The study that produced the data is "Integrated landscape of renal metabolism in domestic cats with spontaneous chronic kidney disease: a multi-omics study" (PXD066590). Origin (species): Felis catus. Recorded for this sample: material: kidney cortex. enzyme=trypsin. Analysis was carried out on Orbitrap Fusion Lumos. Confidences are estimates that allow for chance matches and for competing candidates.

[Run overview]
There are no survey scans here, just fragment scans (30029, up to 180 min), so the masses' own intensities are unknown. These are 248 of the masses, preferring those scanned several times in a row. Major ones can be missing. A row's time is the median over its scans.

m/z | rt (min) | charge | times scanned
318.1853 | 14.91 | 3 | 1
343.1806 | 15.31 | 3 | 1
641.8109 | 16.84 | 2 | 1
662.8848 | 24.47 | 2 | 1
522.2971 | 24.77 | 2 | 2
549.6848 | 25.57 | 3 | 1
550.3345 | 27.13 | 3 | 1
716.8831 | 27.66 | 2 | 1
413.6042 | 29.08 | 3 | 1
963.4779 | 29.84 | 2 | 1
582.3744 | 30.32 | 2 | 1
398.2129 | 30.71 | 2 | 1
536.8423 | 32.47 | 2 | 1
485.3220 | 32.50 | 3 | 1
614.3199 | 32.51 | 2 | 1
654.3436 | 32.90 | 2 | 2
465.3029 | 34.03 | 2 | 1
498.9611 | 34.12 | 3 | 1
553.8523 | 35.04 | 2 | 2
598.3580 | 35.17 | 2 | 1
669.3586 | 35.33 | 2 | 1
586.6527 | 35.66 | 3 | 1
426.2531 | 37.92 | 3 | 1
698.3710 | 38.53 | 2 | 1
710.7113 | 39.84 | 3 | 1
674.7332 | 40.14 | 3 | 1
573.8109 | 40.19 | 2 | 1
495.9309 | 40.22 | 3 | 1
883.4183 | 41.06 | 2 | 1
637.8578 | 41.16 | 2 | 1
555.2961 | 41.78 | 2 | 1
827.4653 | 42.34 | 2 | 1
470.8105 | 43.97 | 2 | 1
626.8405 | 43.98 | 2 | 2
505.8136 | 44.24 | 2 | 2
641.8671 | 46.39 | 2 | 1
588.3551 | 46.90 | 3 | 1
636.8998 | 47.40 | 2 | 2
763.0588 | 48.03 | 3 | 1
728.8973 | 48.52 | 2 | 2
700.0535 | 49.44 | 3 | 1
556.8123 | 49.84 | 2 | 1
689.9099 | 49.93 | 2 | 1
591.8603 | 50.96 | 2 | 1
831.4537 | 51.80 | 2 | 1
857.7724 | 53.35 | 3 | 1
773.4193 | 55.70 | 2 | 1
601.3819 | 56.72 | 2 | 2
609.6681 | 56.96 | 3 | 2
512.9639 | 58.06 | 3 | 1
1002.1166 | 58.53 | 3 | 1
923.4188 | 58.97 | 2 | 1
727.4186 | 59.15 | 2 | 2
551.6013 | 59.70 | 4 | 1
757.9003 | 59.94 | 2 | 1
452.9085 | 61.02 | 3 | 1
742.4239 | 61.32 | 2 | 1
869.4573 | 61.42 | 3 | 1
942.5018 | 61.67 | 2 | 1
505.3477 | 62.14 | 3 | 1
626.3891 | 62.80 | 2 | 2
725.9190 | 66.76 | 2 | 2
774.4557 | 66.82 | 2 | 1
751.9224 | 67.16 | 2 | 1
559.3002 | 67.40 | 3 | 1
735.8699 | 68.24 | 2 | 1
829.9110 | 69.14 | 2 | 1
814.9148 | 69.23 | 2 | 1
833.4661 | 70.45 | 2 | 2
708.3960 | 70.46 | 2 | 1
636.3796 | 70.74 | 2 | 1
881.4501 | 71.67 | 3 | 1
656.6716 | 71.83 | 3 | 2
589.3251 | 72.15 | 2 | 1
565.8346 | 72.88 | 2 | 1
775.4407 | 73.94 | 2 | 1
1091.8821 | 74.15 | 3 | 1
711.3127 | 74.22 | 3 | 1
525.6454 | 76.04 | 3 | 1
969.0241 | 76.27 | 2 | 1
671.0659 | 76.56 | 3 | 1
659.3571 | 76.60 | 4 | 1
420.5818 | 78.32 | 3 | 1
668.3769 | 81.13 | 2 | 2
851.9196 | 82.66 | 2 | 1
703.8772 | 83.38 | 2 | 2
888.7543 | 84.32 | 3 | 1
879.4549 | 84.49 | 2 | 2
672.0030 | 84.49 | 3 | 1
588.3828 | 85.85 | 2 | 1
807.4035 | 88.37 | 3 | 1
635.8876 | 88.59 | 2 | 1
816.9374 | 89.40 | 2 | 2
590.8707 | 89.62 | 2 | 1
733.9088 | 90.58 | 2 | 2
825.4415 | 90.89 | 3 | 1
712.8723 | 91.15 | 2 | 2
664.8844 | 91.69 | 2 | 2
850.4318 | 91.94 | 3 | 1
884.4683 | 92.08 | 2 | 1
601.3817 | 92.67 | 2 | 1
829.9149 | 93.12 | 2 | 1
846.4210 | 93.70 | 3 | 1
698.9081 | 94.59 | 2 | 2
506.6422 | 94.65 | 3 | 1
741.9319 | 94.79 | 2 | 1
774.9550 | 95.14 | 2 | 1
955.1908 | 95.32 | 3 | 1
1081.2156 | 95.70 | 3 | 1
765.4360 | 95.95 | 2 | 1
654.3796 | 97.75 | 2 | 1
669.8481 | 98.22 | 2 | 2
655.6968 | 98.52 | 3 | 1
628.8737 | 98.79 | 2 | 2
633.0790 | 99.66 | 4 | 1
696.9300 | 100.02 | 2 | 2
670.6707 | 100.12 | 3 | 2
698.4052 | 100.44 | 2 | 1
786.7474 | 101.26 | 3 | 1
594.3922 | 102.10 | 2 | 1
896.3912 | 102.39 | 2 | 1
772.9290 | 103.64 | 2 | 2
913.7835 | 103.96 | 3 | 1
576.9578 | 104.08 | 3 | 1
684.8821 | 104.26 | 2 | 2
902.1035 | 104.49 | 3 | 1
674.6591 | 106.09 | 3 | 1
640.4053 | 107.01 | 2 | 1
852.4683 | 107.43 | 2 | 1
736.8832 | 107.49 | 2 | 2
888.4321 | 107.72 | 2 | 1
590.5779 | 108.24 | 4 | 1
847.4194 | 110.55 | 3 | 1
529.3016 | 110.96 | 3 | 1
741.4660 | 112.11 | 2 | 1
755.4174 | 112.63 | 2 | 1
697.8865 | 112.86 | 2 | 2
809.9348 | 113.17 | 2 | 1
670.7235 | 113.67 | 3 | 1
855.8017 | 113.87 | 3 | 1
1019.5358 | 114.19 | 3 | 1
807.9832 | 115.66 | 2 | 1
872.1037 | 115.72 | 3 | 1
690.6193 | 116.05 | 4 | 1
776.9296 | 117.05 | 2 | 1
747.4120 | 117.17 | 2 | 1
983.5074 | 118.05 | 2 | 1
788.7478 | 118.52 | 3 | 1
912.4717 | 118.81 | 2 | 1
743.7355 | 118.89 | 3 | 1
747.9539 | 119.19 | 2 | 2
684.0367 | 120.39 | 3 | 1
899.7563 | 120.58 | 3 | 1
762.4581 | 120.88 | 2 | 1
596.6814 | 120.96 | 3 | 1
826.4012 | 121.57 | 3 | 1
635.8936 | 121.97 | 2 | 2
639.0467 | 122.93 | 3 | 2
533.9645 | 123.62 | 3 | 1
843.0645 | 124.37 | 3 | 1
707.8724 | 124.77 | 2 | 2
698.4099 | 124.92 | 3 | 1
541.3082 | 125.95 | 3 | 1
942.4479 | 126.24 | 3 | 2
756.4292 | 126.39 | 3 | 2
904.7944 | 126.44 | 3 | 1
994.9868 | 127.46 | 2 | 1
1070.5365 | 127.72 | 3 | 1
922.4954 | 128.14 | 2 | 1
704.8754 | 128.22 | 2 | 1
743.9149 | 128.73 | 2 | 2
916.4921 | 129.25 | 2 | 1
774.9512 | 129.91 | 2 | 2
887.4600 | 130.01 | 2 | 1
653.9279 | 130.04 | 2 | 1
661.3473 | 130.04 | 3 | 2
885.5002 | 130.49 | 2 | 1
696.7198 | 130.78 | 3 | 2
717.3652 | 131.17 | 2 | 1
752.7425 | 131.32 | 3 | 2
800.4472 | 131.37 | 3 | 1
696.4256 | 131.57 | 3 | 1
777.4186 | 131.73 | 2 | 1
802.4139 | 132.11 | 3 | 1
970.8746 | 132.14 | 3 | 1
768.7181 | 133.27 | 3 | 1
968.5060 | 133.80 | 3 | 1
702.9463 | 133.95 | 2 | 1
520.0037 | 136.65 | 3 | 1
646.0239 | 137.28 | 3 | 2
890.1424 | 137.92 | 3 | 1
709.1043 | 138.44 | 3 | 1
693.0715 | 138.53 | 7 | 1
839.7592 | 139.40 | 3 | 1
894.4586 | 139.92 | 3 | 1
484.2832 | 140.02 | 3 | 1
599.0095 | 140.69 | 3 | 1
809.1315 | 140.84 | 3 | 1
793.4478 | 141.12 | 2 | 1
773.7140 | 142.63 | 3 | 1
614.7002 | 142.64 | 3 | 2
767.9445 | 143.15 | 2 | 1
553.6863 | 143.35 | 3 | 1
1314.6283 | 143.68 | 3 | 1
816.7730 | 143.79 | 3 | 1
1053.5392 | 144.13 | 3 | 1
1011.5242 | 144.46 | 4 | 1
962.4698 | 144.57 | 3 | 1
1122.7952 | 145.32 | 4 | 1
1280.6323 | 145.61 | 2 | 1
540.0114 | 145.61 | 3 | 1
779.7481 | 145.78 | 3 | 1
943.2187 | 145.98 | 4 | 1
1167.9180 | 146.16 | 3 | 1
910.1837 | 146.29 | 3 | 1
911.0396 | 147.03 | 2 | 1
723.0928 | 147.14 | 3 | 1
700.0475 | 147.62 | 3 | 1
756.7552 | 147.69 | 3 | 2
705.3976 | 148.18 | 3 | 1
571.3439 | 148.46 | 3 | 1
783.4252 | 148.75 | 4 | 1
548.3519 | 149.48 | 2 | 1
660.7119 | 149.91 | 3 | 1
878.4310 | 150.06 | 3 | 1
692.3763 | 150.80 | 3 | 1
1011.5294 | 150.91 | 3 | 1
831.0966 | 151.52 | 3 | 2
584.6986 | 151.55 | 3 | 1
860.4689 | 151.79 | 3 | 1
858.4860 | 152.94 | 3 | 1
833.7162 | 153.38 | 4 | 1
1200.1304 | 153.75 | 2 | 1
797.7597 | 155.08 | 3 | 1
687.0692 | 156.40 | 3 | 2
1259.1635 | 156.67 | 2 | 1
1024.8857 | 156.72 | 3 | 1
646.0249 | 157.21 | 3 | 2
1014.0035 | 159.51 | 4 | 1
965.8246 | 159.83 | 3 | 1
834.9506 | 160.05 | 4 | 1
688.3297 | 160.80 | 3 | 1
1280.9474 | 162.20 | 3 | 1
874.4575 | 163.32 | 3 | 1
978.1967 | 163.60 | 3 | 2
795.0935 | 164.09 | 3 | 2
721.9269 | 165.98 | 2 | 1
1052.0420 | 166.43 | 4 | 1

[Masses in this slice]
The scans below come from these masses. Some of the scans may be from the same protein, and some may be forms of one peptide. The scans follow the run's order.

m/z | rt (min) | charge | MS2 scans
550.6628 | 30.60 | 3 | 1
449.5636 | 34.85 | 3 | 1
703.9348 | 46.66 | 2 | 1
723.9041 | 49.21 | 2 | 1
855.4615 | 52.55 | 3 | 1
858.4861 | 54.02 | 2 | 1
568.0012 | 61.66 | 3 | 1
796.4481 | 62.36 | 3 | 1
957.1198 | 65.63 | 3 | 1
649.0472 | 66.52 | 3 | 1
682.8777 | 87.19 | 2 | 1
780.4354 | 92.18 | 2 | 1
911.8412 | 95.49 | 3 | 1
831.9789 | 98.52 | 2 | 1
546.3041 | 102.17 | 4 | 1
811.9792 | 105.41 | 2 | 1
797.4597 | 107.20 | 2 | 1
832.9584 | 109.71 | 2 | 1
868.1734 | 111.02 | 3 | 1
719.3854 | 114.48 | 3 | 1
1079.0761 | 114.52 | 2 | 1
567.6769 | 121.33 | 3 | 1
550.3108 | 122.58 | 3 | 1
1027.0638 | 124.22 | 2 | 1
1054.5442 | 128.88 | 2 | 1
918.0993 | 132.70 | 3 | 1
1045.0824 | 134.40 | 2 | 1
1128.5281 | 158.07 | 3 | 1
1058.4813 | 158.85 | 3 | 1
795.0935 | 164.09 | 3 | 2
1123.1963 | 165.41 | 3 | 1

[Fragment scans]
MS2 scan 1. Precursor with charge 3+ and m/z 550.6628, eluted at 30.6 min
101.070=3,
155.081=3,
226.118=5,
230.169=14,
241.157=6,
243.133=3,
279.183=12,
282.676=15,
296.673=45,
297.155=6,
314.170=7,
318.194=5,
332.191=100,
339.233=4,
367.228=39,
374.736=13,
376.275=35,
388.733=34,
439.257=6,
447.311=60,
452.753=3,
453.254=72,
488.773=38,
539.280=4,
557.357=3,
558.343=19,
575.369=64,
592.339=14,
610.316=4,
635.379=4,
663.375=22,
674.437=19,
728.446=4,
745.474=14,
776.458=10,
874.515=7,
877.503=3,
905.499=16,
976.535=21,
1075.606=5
Call: (tmt)-HPQALEAVQAK(tmt) - 99%
Protein: Fatty acid synthase (FASN, A0ABI7YDG3)
What each peak is: 332.191 [b4^2], 453.254 [b6^2], 575.369 [y3], 447.311 [y2], 296.673 [b3^2], 367.228 [b1], 488.773 [b7^2], 376.275 [y1], 388.733 [b5^2], 663.375 [b4], 976.535 [b7], 674.437 [y4], 558.343 [y3-NH3], 905.499 [b6], 745.474 [y5], 230.169 [intact tag], 592.339 [b3], 776.458 [b5], 314.170 [int(ALE)], 874.515 [y6], 297.155 [int(PQA)], 226.118 [int(PQ)], 1075.606 [b8], 635.379 [a4], 610.316 [int(PQALEA)], 728.446 [y5-NH3], 539.280 [int(PQALE)], 339.233 [a1], 101.070 [Imm-Q], 557.357 [y3-H2O], 243.133 [int(LE)], 877.503 [a6]

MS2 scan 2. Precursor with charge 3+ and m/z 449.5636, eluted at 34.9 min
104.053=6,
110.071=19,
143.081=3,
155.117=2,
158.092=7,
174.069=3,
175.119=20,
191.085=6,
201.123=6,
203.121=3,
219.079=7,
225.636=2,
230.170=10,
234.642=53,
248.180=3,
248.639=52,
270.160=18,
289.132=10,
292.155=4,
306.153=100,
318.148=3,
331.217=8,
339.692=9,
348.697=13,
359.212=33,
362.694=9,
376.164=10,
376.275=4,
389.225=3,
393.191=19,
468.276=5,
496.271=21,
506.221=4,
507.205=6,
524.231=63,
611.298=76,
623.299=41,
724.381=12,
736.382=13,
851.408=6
Call: (tmt)-EHDLVMSMR - 99%
Protein: Fatty acid synthase (FASN, A0ABI7YDG3)
What each peak is: 306.153 [b3^2], 611.298 [b3], 524.231 [y4], 248.639 [b2^2], 623.299 [y5], 359.212 [b1], 496.271 [b2], 175.119 [y1], 110.071 [Imm-H], 393.191 [y3], 736.382 [y6], 724.381 [b4], 376.164 [y3-NH3], 230.170 [intact tag], 289.132 [y2-NH3], 362.694 [b4^2], 331.217 [a1], 219.079 [int(MS)], 158.092 [y1-NH3], 191.085 [int(MS-CO)], 507.205 [y4-NH3], 851.408 [y7], 104.053 [Imm-M], 468.276 [a2], 506.221 [y4-H2O], 318.148 [int(VMS)]

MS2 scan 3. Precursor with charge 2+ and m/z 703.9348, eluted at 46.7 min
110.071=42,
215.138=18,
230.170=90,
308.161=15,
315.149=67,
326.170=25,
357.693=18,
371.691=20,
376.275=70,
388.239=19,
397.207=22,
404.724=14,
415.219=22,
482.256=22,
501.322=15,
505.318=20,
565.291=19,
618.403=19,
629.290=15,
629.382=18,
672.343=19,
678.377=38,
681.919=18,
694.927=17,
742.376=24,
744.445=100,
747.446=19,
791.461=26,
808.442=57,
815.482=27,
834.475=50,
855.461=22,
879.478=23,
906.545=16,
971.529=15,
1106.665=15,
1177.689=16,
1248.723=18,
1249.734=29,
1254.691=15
Call: (tmt)-ASLQSTTLK(tmt) - 90%
Protein: UBX domain-containing protein (ASPSCR1, A0ABI7Y2P0)
What each peak is: 230.170 [intact tag], 376.275 [y1], 388.239 [b2], 629.382 [b4], 694.927 [prec-H2O^2], 906.545 [y6], 1106.665 [y8], 501.322 [b3]
Probable second peptide in the scan: (tmt)-DHM(ox)LIPVSHSELEK(tmt), 3+, precursor 703.72. Ions: 482.256 [b2], 505.318 [y2], 618.403 [y3], 629.290 [b3], 742.376 [b4], 747.446 [y4], 834.475 [y5], 855.461 [b5], 971.529 [y6], 1254.691 [y9]

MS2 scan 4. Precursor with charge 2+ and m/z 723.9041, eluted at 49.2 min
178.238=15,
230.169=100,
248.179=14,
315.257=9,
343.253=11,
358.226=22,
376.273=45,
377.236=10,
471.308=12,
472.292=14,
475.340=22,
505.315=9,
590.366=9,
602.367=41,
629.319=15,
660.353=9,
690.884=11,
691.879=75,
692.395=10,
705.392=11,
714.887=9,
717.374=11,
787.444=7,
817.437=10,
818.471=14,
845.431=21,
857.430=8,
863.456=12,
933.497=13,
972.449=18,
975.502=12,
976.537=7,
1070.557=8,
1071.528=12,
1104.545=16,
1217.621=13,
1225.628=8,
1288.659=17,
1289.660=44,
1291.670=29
Call: (tmt)-FHDIDDVK(tmt) - 99%
Protein: inorganic diphosphatase (PPA2, A0ABI7ZF46)
What each peak is: 230.169 [intact tag], 376.273 [y1], 475.340 [y2], 972.449 [b6], 629.319 [b3], 818.471 [y5], 933.497 [y6], 1071.528 [b7], 705.392 [y4], 377.236 [b1], 590.366 [y3], 714.887 [prec-H2O^2], 1070.557 [y7], 857.430 [b5]

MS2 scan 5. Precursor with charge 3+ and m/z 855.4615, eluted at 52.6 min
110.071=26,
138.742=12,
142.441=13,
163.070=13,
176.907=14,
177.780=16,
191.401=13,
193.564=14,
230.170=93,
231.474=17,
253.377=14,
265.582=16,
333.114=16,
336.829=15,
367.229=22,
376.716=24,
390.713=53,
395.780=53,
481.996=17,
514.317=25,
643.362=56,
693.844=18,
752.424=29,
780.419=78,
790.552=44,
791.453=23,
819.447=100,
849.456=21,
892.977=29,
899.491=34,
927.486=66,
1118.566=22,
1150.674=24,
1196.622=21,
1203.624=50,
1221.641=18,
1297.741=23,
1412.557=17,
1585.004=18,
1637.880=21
Call: (tmt)-VGQEHFPNEFTSGDGK(tmt)K(tmt) - 99%
Protein: CN hydrolase domain-containing protein (UPB1, A0ABI8A9B9)
What each peak is: 819.447 [y11^2], 230.170 [intact tag], 780.419 [b5], 927.486 [b6], 643.362 [b4], 390.713 [b5^2], 395.780 [y3^2], 790.552 [y3], 899.491 [a6], 892.977 [y12^2], 752.424 [a5], 110.071 [Imm-H], 514.317 [b3], 1150.674 [y7], 1297.741 [y8], 1118.566 [y16^2], 849.456 [prec-H2O^3], 1637.880 [y11]

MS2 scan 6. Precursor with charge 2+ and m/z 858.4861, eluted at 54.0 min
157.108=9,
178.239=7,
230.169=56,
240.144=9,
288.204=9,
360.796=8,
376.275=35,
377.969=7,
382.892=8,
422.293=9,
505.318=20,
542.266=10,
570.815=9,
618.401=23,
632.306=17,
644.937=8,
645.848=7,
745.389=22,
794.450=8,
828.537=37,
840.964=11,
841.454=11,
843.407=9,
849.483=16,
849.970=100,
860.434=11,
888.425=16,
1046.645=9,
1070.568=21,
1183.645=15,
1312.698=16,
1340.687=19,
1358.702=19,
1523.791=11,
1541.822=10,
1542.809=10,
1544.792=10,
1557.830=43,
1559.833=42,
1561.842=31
Call: RQQEQFAPILEK(tmt) - 99%
Protein: Fatty acid synthase (FASN, A0ABI7YDG3)
What each peak is: 849.970 [prec-NH3^2], 230.169 [intact tag], 828.537 [y5], 376.275 [y1], 618.401 [y3], 505.318 [y2], 1340.687 [b11], 1312.698 [a11], 849.483 [prec-H2O^2], 888.425 [b7], 860.434 [a7], 542.266 [b4], 1046.645 [y7]

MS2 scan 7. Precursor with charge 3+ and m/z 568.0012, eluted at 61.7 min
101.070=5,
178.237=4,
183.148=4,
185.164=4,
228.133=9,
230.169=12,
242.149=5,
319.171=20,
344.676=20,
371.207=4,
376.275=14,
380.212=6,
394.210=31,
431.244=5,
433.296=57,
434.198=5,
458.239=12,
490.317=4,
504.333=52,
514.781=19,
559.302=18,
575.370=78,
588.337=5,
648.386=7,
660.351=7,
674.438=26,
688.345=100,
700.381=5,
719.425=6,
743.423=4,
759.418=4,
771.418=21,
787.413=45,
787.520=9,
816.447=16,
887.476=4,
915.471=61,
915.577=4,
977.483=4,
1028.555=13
Call: (tmt)-GGSQEVQLVAAGK(tmt) - 99%
Protein: Fatty acid synthase (FASN, A0ABI7YDG3)
What each peak is: 688.345 [b5], 575.370 [y4], 915.471 [b7], 433.296 [y2], 504.333 [y3], 787.413 [b6], 674.438 [y5], 559.302 [b4], 376.275 [y1], 1028.555 [b8], 230.169 [intact tag], 787.520 [y6], 228.133 [int(VQ)], 660.351 [a5], 101.070 [Imm-Q], 431.244 [b3], 242.149 [int(QL)], 887.476 [a7], 915.577 [y7], 759.418 [a6]

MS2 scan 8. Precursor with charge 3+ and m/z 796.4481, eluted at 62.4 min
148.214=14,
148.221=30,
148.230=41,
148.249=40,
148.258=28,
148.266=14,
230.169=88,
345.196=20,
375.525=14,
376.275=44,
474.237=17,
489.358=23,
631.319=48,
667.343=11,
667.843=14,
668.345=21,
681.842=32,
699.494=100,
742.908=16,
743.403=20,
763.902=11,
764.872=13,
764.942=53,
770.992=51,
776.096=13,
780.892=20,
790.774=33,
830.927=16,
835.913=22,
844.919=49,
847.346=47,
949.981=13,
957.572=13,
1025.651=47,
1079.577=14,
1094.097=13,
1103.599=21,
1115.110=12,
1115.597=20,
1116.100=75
Call: (tmt)-DEEEDGK(tmt)TPTQPLLK(tmt) - 99%
Protein: Solute carrier family 12 member 2 (SLC12A2, A0ABI7YV03)
What each peak is: 699.494 [y4], 230.169 [intact tag], 770.992 [y10^2], 844.919 [b11^2], 631.319 [b7^2], 1025.651 [y7], 847.346 [b5], 376.275 [y1], 790.774 [prec-NH3^3], 681.842 [b8^2], 489.358 [y2], 835.913 [b11-H2O^2], 780.892 [b10^2], 345.196 [b1], 474.237 [b2], 949.981 [b13^2]

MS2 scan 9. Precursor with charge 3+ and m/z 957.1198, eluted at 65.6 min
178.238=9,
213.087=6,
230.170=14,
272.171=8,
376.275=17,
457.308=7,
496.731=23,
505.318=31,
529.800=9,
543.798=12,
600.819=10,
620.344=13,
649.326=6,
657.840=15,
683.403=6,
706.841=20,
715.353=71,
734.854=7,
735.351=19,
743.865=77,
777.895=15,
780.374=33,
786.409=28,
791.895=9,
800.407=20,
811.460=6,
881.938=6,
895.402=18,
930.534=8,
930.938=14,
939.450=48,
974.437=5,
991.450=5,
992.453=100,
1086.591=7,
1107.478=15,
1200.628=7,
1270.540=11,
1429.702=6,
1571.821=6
Call: (tmt)-ARPEGAFQNNDGLYDPDC(cam)DEK(tmt) - 99%
Protein: Epithelial cell adhesion molecule (EPCAM, A0ABI7X5K1)
What each peak is: 992.453 [y6], 743.865 [b12^2], 715.353 [b11^2], 939.450 [b15^2], 780.374 [y4], 505.318 [y2], 496.731 [y6^2], 800.407 [b13^2], 706.841 [b11-NH3^2], 735.351 [b12-NH3^2], 895.402 [y5], 376.275 [y1], 1107.478 [y7], 657.840 [b10^2], 930.938 [b15-NH3^2], 230.170 [intact tag], 620.344 [y3], 543.798 [b8^2], 1270.540 [y8], 600.819 [b9^2], 791.895 [b13-NH3^2], 1086.591 [b8], 734.854 [b12-H2O^2], 457.308 [b2], 1200.628 [b9], 1429.702 [b11], 683.403 [b4], 213.087 [int(DP)], 649.326 [b10-NH3^2], 881.938 [b14^2], 811.460 [b6], 974.437 [y6-H2O]

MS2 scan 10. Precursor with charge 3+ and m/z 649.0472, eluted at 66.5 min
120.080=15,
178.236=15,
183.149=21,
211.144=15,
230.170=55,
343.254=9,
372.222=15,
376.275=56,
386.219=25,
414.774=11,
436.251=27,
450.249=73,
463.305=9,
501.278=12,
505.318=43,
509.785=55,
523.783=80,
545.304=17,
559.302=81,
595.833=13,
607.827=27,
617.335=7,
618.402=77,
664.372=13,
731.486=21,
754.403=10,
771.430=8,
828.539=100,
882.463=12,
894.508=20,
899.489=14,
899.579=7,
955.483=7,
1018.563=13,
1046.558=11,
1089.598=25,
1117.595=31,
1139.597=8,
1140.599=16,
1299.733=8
Against scan 6, this peptide measures about 229.16 Da heavier. Recurring here: scan 6's y1, y2, y3 and y5. Shifted by that mass: that scan's b4 to 771.430, b7 to 1117.595.
Call: (tmt)-RQQEQFAPILEK(tmt) - 99%
Protein: Fatty acid synthase (FASN, A0ABI7YDG3)
What each peak is: 828.539 [y5], 559.302 [b7^2], 523.783 [b6^2], 618.402 [y3], 450.249 [b5^2], 376.275 [y1], 230.170 [intact tag], 505.318 [y2], 1117.595 [b7], 607.827 [b8^2], 1089.598 [a7], 386.219 [b4^2], 731.486 [y4], 183.149 [int(PI-CO)], 211.144 [int(PI)], 120.080 [Imm-F], 899.489 [b5], 664.372 [b9^2], 1018.563 [a6], 882.463 [b5-NH3], 1046.558 [b6], 414.774 [y5^2], 754.403 [b4-NH3], 771.430 [b4], 899.579 [y6]

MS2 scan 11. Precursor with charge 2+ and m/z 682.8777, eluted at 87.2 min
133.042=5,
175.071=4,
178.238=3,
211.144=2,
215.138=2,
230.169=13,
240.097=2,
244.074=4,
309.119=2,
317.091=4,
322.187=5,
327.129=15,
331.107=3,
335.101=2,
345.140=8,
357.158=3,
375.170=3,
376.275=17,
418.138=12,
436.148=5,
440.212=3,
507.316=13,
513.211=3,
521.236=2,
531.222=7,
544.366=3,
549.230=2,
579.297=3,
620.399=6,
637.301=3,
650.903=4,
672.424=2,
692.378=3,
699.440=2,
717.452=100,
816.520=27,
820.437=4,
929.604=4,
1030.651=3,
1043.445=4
Call: SSC(cam)TIVPLMK(tmt) - 99%
Protein: Fatty acid synthase (FASN, A0ABI7YDG3)
What each peak is: 717.452 [y4], 816.520 [y5], 376.275 [y1], 230.169 [intact tag], 507.316 [y2], 418.138 [b4-H2O], 531.222 [b5-H2O], 620.399 [y3], 133.042 [Imm-C(cam)], 436.148 [b4], 175.071 [b2], 929.604 [y6], 317.091 [b3-H2O], 357.158 [int(C(cam)TI-H2O)], 1030.651 [y7], 375.170 [int(C(cam)TI)], 521.236 [a5], 335.101 [b3], 699.440 [y4-H2O], 549.230 [b5], 215.138 [int(TI)], 211.144 [int(PL)]

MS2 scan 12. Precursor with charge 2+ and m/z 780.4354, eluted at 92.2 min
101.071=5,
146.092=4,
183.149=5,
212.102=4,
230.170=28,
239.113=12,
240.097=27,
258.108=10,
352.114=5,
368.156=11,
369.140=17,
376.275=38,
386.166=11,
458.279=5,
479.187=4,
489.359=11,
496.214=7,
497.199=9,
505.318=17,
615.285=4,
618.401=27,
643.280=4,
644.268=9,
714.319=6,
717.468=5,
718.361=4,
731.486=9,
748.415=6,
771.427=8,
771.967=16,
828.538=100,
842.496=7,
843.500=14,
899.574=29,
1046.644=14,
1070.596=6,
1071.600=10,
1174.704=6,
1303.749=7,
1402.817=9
Relative to scan 6, this peptide measures about 156.10 Da lighter. Recurring here: scan 6's y1, y2, y3, y5 and y7. Shifted by that mass: scan 6's b4 to 386.166 (b3 here).
Call: QQEQFAPILEK(tmt) - 99%
Protein: Fatty acid synthase (FASN, A0ABI7YDG3)
What each peak is: 828.538 [y5], 376.275 [y1], 899.574 [y6], 230.170 [intact tag], 618.401 [y3], 240.097 [b2-NH3], 369.140 [b3-NH3], 505.318 [y2], 1046.644 [y7], 239.113 [b2-H2O], 386.166 [b3], 368.156 [b3-H2O], 258.108 [int(QE)], 644.268 [b5-NH3], 497.199 [b4-NH3], 731.486 [y4], 771.427 [prec-H2O^2], 496.214 [b4-H2O], 1303.749 [y9], 1174.704 [y8], 714.319 [b6-H2O], 101.071 [a1], 643.280 [b5-H2O]

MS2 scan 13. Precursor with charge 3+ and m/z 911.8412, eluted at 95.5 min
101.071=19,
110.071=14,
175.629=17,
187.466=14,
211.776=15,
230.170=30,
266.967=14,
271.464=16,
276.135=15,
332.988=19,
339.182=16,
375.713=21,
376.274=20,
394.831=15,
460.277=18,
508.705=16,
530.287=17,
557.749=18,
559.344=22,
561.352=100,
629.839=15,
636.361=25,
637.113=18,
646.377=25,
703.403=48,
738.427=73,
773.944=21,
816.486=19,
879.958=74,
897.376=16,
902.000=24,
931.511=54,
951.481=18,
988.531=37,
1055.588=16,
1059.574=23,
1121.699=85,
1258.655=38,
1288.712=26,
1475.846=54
Call: (tmt)-MVVSGLDGAQAPQEPPK(tmt)QGLPR - 99%
Protein: Fatty acid synthase (FASN, A0ABI7YDG3)
What each peak is: 561.352 [y8^2], 1121.699 [y8], 738.427 [y11^2], 931.511 [b7], 1475.846 [y11], 703.403 [b5], 1258.655 [b11], 988.531 [b8], 230.170 [intact tag], 646.377 [b4], 902.000 [y15^2], 1059.574 [b9], 559.344 [b3], 773.944 [y12^2], 101.071 [Imm-Q], 816.486 [b6], 460.277 [b2]

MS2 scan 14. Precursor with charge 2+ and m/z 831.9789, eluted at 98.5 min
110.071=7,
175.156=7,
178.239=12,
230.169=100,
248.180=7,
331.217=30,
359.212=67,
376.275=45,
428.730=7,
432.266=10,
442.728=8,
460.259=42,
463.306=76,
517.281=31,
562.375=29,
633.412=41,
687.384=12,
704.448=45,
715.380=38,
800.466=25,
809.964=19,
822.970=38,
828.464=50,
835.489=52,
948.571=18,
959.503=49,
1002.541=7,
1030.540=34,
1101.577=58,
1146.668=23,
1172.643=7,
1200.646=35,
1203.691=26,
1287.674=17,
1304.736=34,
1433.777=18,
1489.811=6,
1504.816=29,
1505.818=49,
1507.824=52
Call: (tmt)-ETGPTLMAAVSK(tmt) - 99%
Protein: Fatty acid synthase (FASN, A0ABI7YDG3)
What each peak is: 230.169 [intact tag], 463.306 [y2], 359.212 [b1], 1101.577 [b9], 835.489 [y6], 828.464 [b6], 959.503 [b7], 376.275 [y1], 704.448 [y5], 460.259 [b2], 633.412 [y4], 822.970 [prec-H2O^2], 715.380 [b5], 1200.646 [b10], 1304.736 [y11], 1030.540 [b8], 517.281 [b3], 331.217 [a1], 562.375 [y3], 1203.691 [y10], 800.466 [a6], 1146.668 [y9], 948.571 [y7], 1287.674 [b11], 687.384 [a5], 432.266 [a2], 1002.541 [a8], 1172.643 [a10]

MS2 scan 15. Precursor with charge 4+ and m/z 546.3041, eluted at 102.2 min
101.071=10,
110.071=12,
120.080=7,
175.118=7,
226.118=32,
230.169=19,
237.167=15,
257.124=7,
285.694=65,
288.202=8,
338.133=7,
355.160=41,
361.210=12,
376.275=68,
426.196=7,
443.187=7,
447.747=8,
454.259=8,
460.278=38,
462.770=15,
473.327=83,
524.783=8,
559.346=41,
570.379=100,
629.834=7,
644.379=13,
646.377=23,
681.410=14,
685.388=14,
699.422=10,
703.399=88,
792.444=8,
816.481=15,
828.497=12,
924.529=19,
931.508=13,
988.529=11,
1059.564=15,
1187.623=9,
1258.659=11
Compared with scan 13, this peptide measures about 551.31 Da lighter. The peaks in common include that scan's b3, b4, b5, b6, b7, b8, b9 and b11. Shifted by that mass, divided by the ion's charge: scan 13's y8 to 570.379 (y3 here), y8^2 to 285.694 (y3^2 here), y11 to 924.529 (y6 here), y11^2 to 462.770 (y6^2 here).
Call: (tmt)-MVVSGLDGAQAPQEPPK(tmt) - 99%
Protein: Fatty acid synthase (FASN, A0ABI7YDG3)
What each peak is: 570.379 [y3], 703.399 [b5], 473.327 [y2], 376.275 [y1], 285.694 [y3^2], 355.160 [int(PQE)], 559.346 [b3], 460.278 [b2], 226.118 [int(PQ)], 646.377 [b4], 924.529 [y6], 230.169 [intact tag], 1059.564 [b9], 816.481 [b6], 237.167 [y2^2], 462.770 [y6^2], 685.388 [b5-H2O], 681.410 [y4-H2O], 931.508 [b7], 361.210 [b1], 988.529 [b8], 1258.659 [b11], 699.422 [y4], 101.071 [Imm-Q], 1187.623 [b10], 454.259 [y6-NH3^2], 257.124 [int(GAQ)], 426.196 [int(APQE)]

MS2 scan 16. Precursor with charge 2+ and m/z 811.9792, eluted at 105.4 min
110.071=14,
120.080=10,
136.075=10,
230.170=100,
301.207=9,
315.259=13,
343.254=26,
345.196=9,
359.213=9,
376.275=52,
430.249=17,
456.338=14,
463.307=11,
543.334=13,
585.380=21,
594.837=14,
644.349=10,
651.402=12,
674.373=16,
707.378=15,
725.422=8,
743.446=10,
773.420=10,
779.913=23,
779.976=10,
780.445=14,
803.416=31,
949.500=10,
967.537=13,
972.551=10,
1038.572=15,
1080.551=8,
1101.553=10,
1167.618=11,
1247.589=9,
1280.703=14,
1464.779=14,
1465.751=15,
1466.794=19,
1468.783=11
Call: (tmt)-LLEASTQFQK(tmt) - 99%
Protein: Solute carrier family 12 member 2 (SLC12A2, A0ABI7YV03)
What each peak is: 230.170 [intact tag], 376.275 [y1], 343.254 [b1], 585.380 [b3], 1038.572 [y7], 456.338 [b2], 1280.703 [y9], 315.259 [a1], 967.537 [y6], 651.402 [y3], 1167.618 [y8], 743.446 [b5], 972.551 [b7], 120.080 [Imm-F]

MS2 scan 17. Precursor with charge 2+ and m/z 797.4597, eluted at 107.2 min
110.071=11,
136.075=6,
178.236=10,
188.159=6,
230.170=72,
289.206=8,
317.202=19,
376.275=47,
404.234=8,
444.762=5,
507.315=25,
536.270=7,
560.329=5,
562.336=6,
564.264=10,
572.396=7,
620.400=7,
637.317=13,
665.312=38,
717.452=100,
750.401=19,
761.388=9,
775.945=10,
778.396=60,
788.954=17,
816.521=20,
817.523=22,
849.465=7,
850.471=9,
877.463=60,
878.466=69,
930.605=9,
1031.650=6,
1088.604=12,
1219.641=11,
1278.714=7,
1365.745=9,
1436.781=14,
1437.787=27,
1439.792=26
Against scan 11, the neutral mass is about 229.16 Da heavier. Shared peaks include scan 11's y1, y2, y3, y4 and y5. Moved by the same mass: scan 11's b2 to 404.234, b3 to 564.264, b4 to 665.312, b5 to 778.396.
Call: (tmt)-SSC(cam)TIVPLMK(tmt) - 99%
Protein: Fatty acid synthase (FASN, A0ABI7YDG3)
What each peak is: 717.452 [y4], 230.170 [intact tag], 877.463 [b6], 778.396 [b5], 376.275 [y1], 665.312 [b4], 507.315 [y2], 816.521 [y5], 750.401 [a5], 317.202 [b1], 637.317 [a4], 564.264 [b3], 289.206 [a1], 404.234 [b2], 849.465 [a6], 536.270 [a3], 620.400 [y3]

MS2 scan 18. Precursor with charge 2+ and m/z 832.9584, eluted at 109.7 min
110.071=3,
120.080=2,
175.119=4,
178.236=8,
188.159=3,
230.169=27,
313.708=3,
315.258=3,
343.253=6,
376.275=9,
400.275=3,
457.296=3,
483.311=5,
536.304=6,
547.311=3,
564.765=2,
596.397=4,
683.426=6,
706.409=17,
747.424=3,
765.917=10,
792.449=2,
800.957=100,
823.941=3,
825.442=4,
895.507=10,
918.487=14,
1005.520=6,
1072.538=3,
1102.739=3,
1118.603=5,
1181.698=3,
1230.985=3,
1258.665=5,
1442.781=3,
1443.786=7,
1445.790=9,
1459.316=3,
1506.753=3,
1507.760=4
Call: (tmt)-LGM(ox)LSPDGIC(cam)K(tmt) - 99%
Protein: Fatty acid synthase (FASN, A0ABI7YDG3)
What each peak is: 800.957 [prec-CH4SO^2], 230.169 [intact tag], 706.409 [y4], 918.487 [y6], 895.507 [b7-CH4SO], 376.275 [y1], 1005.520 [y7], 683.426 [b5-CH4SO], 343.253 [b1], 536.304 [y2], 1258.665 [y10-CH4SO], 483.311 [b3-CH4SO], 1118.603 [y8], 596.397 [b4-CH4SO], 315.258 [a1], 400.275 [b2], 747.424 [b5], 547.311 [b3]

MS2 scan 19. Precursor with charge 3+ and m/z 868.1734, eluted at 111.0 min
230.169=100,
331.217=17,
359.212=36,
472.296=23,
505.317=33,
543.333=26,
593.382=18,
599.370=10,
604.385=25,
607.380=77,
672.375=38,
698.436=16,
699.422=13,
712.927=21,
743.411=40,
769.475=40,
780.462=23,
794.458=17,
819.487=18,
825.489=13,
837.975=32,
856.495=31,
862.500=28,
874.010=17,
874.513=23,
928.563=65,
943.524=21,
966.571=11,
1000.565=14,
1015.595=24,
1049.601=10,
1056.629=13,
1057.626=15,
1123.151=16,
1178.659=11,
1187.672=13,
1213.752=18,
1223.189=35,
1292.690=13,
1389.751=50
Call: (tmt)-ELAEAIK(tmt)PNYSPNIVK(tmt)E - 99%
Protein: CN hydrolase domain-containing protein (UPB1, A0ABI8A9B9)
What each peak is: 230.169 [intact tag], 607.380 [b7^2], 928.563 [y6], 1389.751 [y10], 743.411 [b5], 672.375 [b4], 359.212 [b1], 505.317 [y2], 837.975 [b11^2], 856.495 [b6], 862.500 [prec-NH3^3], 543.333 [b3], 604.385 [y3], 1015.595 [y7], 472.296 [b2], 874.513 [y11^2 isotope], 712.927 [b9^2], 943.524 [b13^2], 1213.752 [b7], 331.217 [a1], 874.010 [y11^2], 794.458 [b10^2], 1292.690 [y9], 1178.659 [y8], 1049.601 [b15^2]

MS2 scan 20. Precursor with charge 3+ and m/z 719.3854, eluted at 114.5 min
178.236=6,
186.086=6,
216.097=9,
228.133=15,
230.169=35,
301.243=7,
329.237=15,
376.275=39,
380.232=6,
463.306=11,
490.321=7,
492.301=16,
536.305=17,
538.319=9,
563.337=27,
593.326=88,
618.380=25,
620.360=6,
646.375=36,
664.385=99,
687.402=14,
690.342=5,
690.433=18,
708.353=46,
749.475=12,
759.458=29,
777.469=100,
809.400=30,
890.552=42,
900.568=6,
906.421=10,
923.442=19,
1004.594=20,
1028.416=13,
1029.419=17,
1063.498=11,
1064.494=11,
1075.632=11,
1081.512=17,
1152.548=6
Call: (tmt)-VYATILNAGTNTDGC(cam)K(tmt) - 99%
Protein: Fatty acid synthase (FASN, A0ABI7YDG3)
What each peak is: 777.469 [b5], 664.385 [b4], 593.326 [y3], 708.353 [y4], 890.552 [b6], 376.275 [y1], 646.375 [b4-H2O], 230.169 [intact tag], 809.400 [y5], 759.458 [b5-H2O], 563.337 [b3], 1004.594 [b7], 923.442 [y6], 1081.512 [y8], 536.305 [y2], 492.301 [b2], 228.133 [int(LN)], 329.237 [b1], 749.475 [a5], 1075.632 [b8], 1064.494 [y8-NH3], 1063.498 [y8-H2O], 906.421 [y6-NH3], 216.097 [int(TN)], 301.243 [a1], 1152.548 [y9], 186.086 [int(NA)], 690.342 [y11^2]

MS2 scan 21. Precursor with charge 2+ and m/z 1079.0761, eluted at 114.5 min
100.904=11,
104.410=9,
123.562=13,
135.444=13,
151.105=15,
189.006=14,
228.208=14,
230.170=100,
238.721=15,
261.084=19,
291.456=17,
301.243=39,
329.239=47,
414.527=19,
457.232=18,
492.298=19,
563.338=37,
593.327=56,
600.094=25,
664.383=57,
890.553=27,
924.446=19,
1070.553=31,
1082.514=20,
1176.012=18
Call: (tmt)-VYATILNAGTNTDGC(cam)K(tmt) via the M+1 peak - 90%
Protein: Fatty acid synthase (FASN, A0ABI7YDG3)
What each peak is: 230.170 [intact tag], 664.383 [b4], 593.327 [y3], 329.239 [b1], 301.243 [a1], 563.338 [b3], 890.553 [b6], 492.298 [b2]

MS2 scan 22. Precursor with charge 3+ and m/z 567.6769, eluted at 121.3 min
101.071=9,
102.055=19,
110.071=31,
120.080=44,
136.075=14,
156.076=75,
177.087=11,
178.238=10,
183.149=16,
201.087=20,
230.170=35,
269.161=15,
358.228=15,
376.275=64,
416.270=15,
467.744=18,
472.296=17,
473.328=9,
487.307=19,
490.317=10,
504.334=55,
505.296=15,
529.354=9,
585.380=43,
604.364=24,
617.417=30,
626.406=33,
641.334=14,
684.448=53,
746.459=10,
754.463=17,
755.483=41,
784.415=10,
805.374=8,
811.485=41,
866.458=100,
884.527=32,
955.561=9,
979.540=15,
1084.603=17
Call: (tmt)-EILVAEAELQK(tmt) - 99%
Protein: Protein DPCD (DPCD, A0ABI7X0Y2)
What each peak is: 376.275 [y1], 504.334 [y2], 684.448 [b4], 585.380 [b3], 755.483 [b5], 230.170 [intact tag], 884.527 [b6], 617.417 [y3], 487.307 [y2-NH3], 102.055 [Imm-E], 1084.603 [b8], 472.296 [b2], 746.459 [y4], 101.071 [Imm-Q], 955.561 [b7]

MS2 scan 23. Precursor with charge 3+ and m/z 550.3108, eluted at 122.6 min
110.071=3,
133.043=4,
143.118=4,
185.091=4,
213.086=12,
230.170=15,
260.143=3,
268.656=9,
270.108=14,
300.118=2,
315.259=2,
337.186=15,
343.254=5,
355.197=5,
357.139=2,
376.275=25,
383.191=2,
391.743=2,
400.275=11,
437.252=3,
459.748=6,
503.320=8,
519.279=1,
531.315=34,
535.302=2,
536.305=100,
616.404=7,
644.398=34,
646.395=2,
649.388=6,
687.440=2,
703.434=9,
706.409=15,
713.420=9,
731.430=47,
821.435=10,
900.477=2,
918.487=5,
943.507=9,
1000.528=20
Against scan 18, the neutral mass is about 15.99 Da lighter. The peaks in common include that scan's b1, b2, y1, y2, y4 and y6. Shifted by that mass: that scan's b3 to 531.315, b5 to 731.430.
Call: (tmt)-LGMLSPDGIC(cam)K(tmt) - 99%
Protein: Fatty acid synthase (FASN, A0ABI7YDG3)
What each peak is: 536.305 [y2], 731.430 [b5], 644.398 [b4], 531.315 [b3], 376.275 [y1], 1000.528 [b8], 706.409 [y4], 230.170 [intact tag], 270.108 [int(PDG)], 213.086 [int(PD)], 400.275 [b2], 821.435 [y5], 703.434 [a5], 268.656 [y2^2], 713.420 [b5-H2O], 943.507 [b7], 503.320 [a3], 616.404 [a4], 649.388 [y3], 459.748 [y6^2], 343.254 [b1], 918.487 [y6], 185.091 [int(SP)], 133.043 [Imm-C(cam)], 260.143 [y2-NH3^2], 315.259 [a1], 900.477 [y6-H2O], 300.118 [int(SPD)], 383.191 [int(PDGI)], 357.139 [int(SPDG)], 519.279 [y2-NH3]

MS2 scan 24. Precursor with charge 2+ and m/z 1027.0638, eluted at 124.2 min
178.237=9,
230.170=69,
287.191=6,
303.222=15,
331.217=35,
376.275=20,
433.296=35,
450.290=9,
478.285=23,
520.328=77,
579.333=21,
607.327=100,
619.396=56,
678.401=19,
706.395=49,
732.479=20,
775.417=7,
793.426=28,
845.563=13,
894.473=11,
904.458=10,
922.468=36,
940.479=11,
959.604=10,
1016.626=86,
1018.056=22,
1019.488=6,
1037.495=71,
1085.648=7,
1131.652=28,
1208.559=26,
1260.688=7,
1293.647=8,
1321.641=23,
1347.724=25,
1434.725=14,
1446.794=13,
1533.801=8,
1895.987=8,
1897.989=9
Call: (tmt)-TFEVSEN(deam)GNLIVSGK(tmt) - 99%
Protein: Fatty acid synthase (FASN, A0ABI7YDG3)
What each peak is: 607.327 [b3], 1016.626 [y8], 520.328 [y3], 1037.495 [b7], 230.170 [intact tag], 619.396 [y4], 706.395 [b4], 922.468 [b6], 433.296 [y2], 331.217 [b1], 1131.652 [y9], 793.426 [b5], 1208.559 [b9], 1347.724 [y11], 1321.641 [b10], 478.285 [b2], 1018.056 [prec-H2O^2], 579.333 [a3], 732.479 [y5], 376.275 [y1], 678.401 [a4], 303.222 [a1], 1434.725 [b11], 1446.794 [y12], 845.563 [y6], 894.473 [a6], 904.458 [b6-H2O], 959.604 [y7], 450.290 [a2], 1533.801 [b12], 1293.647 [a10], 1260.688 [y10], 775.417 [b5-H2O], 1019.488 [b7-H2O]

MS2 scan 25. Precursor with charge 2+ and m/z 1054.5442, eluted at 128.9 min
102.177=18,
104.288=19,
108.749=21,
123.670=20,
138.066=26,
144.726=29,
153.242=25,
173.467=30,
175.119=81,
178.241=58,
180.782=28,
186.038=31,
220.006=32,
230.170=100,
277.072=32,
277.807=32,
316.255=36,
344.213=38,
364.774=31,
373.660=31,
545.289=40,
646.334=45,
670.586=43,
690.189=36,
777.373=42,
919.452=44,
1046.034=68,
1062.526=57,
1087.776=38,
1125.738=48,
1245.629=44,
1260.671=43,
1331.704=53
Call: (tmt)-NSNTMAAAALAAPSLGFDR via the M+1 peak - 90%
Protein: Aspartate dehydrogenase domain-containing protein (A0ABI8AKY7)
What each peak is: 230.170 [intact tag], 175.119 [y1], 646.334 [b4], 1245.629 [b11], 919.452 [b7], 777.373 [b5], 545.289 [b3], 344.213 [b1]

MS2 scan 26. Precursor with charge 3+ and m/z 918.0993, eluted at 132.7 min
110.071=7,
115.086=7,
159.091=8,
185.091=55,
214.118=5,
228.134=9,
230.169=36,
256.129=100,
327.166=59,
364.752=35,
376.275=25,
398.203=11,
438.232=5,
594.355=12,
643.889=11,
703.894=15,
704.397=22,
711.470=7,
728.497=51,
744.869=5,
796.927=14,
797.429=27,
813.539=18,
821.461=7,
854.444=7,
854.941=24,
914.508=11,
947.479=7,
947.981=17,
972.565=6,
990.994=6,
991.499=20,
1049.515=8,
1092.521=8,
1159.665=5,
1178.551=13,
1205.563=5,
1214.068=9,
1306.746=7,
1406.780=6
Call: (ac)-AAAAAGDSDSWDADTFSVEDPVRK(tmt) - 99%
Protein: Eukaryotic translation initiation factor 3 subunit J (EIF3J, A0ABI8A955)
What each peak is: 256.129 [b3], 327.166 [b4], 185.091 [b2], 728.497 [y4], 230.169 [intact tag], 364.752 [y4^2], 376.275 [y1], 704.397 [y10^2 isotope], 703.894 [y10^2], 796.927 [y12^2], 398.203 [b5], 228.134 [a3], 159.091 [Imm-W], 947.479 [y14^2], 711.470 [y4-NH3], 854.444 [y13^2], 990.994 [y15^2], 1406.780 [y10], 972.565 [y6], 214.118 [int(AAA)]

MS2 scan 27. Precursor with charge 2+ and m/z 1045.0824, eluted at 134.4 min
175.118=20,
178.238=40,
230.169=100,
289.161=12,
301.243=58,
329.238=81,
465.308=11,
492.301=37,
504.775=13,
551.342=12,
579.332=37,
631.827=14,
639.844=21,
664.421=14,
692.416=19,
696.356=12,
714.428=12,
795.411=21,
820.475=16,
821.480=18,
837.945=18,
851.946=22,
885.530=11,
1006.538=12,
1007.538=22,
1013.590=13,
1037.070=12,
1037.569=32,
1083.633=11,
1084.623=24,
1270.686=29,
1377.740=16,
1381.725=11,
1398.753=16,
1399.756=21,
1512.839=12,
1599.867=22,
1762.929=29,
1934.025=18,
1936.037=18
Call: (tmt)-VYSLQGEAQAVNVLVNR - 99%
Protein: Fatty acid synthase (FASN, A0ABI7YDG3)
What each peak is: 230.169 [intact tag], 329.238 [b1], 301.243 [a1], 579.332 [b3], 492.301 [b2], 175.118 [y1], 692.416 [b4], 820.475 [b5], 664.421 [a4], 289.161 [y2], 1006.538 [b7], 714.428 [y6], 551.342 [a3], 1083.633 [y10]

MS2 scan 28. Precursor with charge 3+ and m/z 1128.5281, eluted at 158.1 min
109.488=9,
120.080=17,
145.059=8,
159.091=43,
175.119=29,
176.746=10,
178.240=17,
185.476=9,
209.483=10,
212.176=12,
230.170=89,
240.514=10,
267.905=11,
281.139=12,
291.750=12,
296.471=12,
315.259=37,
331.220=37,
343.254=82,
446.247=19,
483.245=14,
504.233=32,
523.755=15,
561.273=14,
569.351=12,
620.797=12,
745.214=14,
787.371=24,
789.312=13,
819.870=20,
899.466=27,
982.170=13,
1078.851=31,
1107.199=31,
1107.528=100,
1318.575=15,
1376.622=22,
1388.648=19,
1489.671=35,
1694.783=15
Call: (tmt)-LPESENM(ox)EEFWANLIGGVDMVTDDDRR - 90%
Protein: Fatty acid synthase (FASN, A0ABI7YDG3)
What each peak is: 1107.528 [prec-CH4SO^3 isotope], 230.170 [intact tag], 343.254 [b1], 159.091 [Imm-W], 331.220 [y2], 315.259 [a1], 504.233 [y8^2], 1107.199 [prec-CH4SO^3], 175.119 [y1], 899.466 [b6], 446.247 [y3], 120.080 [Imm-F], 1318.575 [y12-NH3], 561.273 [y4], 569.351 [b3], 281.139 [y4^2]

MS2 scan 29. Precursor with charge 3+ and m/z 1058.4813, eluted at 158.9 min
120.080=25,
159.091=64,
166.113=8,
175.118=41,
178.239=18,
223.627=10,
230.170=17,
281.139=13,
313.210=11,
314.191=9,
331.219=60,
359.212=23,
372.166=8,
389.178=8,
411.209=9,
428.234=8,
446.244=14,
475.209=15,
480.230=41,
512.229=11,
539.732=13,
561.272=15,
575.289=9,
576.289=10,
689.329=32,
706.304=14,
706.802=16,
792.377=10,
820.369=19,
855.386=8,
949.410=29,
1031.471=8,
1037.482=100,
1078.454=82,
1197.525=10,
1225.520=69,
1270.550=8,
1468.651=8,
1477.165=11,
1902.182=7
Relative to scan 28, this peptide measures about 210.14 Da lighter. Recurring here: that scan's y1, y2, y4 and y4^2. Moved by the same mass: scan 28's b3 to 359.212 (b1 here), b6 to 689.329 (b4 here).
Call: (tmt)-ESENMEEFWANLIGGVDM(ox)VTDDDRR - 99%
Protein: Fatty acid synthase (FASN, A0ABI7YDG3)
What each peak is: 1078.454 [b7], 1225.520 [b8], 159.091 [Imm-W], 331.219 [y2], 175.118 [y1], 480.230 [y8-CH4SO^2], 689.329 [b4], 949.410 [b6], 120.080 [Imm-F], 359.212 [b1], 820.369 [b5], 230.170 [intact tag], 561.272 [y4], 446.244 [b2], 281.139 [y4^2], 512.229 [y8^2], 313.210 [y2-H2O], 1197.525 [a8], 223.627 [y3^2], 792.377 [a5], 575.289 [b3], 314.191 [y2-NH3], 389.178 [y6^2], 372.166 [int(WAN)], 428.234 [b2-H2O], 166.113 [y2^2]

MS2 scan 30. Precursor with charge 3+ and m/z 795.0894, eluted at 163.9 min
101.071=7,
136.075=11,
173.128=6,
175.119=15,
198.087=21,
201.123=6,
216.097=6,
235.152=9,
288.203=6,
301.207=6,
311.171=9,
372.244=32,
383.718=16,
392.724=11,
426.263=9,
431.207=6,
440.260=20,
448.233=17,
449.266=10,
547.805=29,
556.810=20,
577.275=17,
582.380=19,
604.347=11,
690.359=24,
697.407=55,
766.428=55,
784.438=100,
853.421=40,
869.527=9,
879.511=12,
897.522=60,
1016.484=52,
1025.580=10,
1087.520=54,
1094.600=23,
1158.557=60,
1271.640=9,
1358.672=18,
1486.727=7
Call: (tmt)-AAPLDSIQSLAAYYIEC(cam)IR - 99%
Protein: Fatty acid synthase (FASN, A0ABI7YDG3)
What each peak is: 784.438 [b6], 897.522 [b7], 1158.557 [y9], 697.407 [b5], 766.428 [b6-H2O], 1087.520 [y8], 1016.484 [y7], 853.421 [y6], 372.244 [b2], 690.359 [y5], 1094.600 [b9-H2O], 198.087 [int(QS-H2O)], 582.380 [b4], 1358.672 [y11], 577.275 [y4], 448.233 [y3], 175.119 [y1], 879.511 [b7-H2O], 136.075 [Imm-Y], 1025.580 [b8], 1271.640 [y10], 869.527 [a7], 1486.727 [y12], 101.071 [Imm-Q], 431.207 [y3-NH3], 201.123 [int(SI)], 216.097 [int(QS)], 173.128 [int(SI-CO)], 301.207 [b1], 288.203 [y2]

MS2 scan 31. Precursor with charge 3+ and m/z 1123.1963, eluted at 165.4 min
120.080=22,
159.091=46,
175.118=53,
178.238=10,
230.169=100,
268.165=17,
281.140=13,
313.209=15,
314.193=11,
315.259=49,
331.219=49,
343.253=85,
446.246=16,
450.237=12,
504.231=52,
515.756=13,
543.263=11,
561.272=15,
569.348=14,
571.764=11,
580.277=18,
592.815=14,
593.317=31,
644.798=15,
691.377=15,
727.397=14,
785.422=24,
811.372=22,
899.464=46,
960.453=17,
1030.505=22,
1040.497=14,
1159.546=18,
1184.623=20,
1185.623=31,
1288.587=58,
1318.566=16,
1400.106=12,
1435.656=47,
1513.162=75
Compared with scan 28, the neutral mass is about 16.00 Da lighter. Recurring here: scan 28's b3, b6, y1, y2, y3, y4, y4^2 and y8^2.
Call: (tmt)-LPESENMEEFWANLIGGVDMVTDDDRR - 99%
Protein: Fatty acid synthase (FASN, A0ABI7YDG3)
What each peak is: 230.169 [intact tag], 343.253 [b1], 1513.162 [y26^2], 1288.587 [b9], 175.118 [y1], 504.231 [y8^2], 331.219 [y2], 315.259 [a1], 1435.656 [b10], 159.091 [Imm-W], 899.464 [b6], 785.422 [b5], 1030.505 [b7], 120.080 [Imm-F], 1159.546 [b8], 1318.566 [y12-NH3], 446.246 [y3], 561.272 [y4], 313.209 [y2-H2O], 569.348 [b3], 1040.497 [y18^2], 281.140 [y4^2], 1400.106 [y24^2], 314.193 [y2-NH3], 543.263 [y4-H2O]

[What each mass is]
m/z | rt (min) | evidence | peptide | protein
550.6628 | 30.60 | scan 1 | (tmt)-HPQALEAVQAK(tmt) | FASN
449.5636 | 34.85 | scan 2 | (tmt)-EHDLVMSMR | FASN
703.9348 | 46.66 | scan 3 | (tmt)-ASLQSTTLK(tmt) | ASPSCR1
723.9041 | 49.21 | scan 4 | (tmt)-FHDIDDVK(tmt) | PPA2
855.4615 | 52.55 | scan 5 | (tmt)-VGQEHFPNEFTSGDGK(tmt)K(tmt) | UPB1
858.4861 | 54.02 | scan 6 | RQQEQFAPILEK(tmt) | FASN
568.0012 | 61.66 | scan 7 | (tmt)-GGSQEVQLVAAGK(tmt) | FASN
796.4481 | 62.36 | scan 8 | (tmt)-DEEEDGK(tmt)TPTQPLLK(tmt) | SLC12A2
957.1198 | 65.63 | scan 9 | (tmt)-ARPEGAFQNNDGLYDPDC(cam)DEK(tmt) | EPCAM
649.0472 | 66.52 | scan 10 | (tmt)-RQQEQFAPILEK(tmt) | FASN
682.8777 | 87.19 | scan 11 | SSC(cam)TIVPLMK(tmt) | FASN
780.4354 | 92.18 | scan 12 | QQEQFAPILEK(tmt) | FASN
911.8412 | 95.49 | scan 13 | (tmt)-MVVSGLDGAQAPQEPPK(tmt)QGLPR | FASN
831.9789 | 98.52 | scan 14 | (tmt)-ETGPTLMAAVSK(tmt) | FASN
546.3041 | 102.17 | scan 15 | (tmt)-MVVSGLDGAQAPQEPPK(tmt) | FASN
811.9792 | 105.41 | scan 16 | (tmt)-LLEASTQFQK(tmt) | SLC12A2
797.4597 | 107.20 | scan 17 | (tmt)-SSC(cam)TIVPLMK(tmt) | FASN
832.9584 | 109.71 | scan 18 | (tmt)-LGM(ox)LSPDGIC(cam)K(tmt) | FASN
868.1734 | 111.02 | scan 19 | (tmt)-ELAEAIK(tmt)PNYSPNIVK(tmt)E | UPB1
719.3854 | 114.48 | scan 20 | (tmt)-VYATILNAGTNTDGC(cam)K(tmt) | FASN
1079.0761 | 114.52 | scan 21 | (tmt)-VYATILNAGTNTDGC(cam)K(tmt) via the M+1 peak | FASN
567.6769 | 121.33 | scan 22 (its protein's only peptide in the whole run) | (tmt)-EILVAEAELQK(tmt) | DPCD (rests on one peptide)
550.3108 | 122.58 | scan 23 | (tmt)-LGMLSPDGIC(cam)K(tmt) | FASN
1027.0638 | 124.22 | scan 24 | (tmt)-TFEVSEN(deam)GNLIVSGK(tmt) | FASN
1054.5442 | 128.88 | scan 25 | (tmt)-NSNTMAAAALAAPSLGFDR via the M+1 peak | Aspartate dehydrogenase domain-containing protein (A0ABI8AKY7)
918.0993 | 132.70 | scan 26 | (ac)-AAAAAGDSDSWDADTFSVEDPVRK(tmt) | EIF3J
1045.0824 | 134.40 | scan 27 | (tmt)-VYSLQGEAQAVNVLVNR | FASN
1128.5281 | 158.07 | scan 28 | (tmt)-LPESENM(ox)EEFWANLIGGVDMVTDDDRR | FASN
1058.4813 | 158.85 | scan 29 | (tmt)-ESENMEEFWANLIGGVDM(ox)VTDDDRR | FASN
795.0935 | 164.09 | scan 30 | (tmt)-AAPLDSIQSLAAYYIEC(cam)IR | FASN
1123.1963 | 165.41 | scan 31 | (tmt)-LPESENMEEFWANLIGGVDMVTDDDRR | FASN

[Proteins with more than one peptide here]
- Scans 1, 2, 6, 7, 10, 11, 12, 13, 14, 15, 17, 18, 20, 21, 23, 24, 27, 28, 29, 30 and 31: 16 peptides of Fatty acid synthase (FASN, A0ABI7YDG3). These scans cover residues 166-192, 356-366, 395-410, 630-642, 930-939, 1097-1111, 1221-1237, 1260-1271, 1314-1335, 1431-1441, 2022-2033, 2325-2333 and 2432-2450 of its 2668 residues.
- Scans 5 and 19: 2 peptides of CN hydrolase domain-containing protein (UPB1, A0ABI8A9B9). These scans cover residues 289-305 and 368-384 of its 384 residues.
- Scans 8 and 16: 2 peptides of Solute carrier family 12 member 2 (SLC12A2, A0ABI7YV03). These scans cover residues 969-983 and 1000-1009 of its 1204 residues.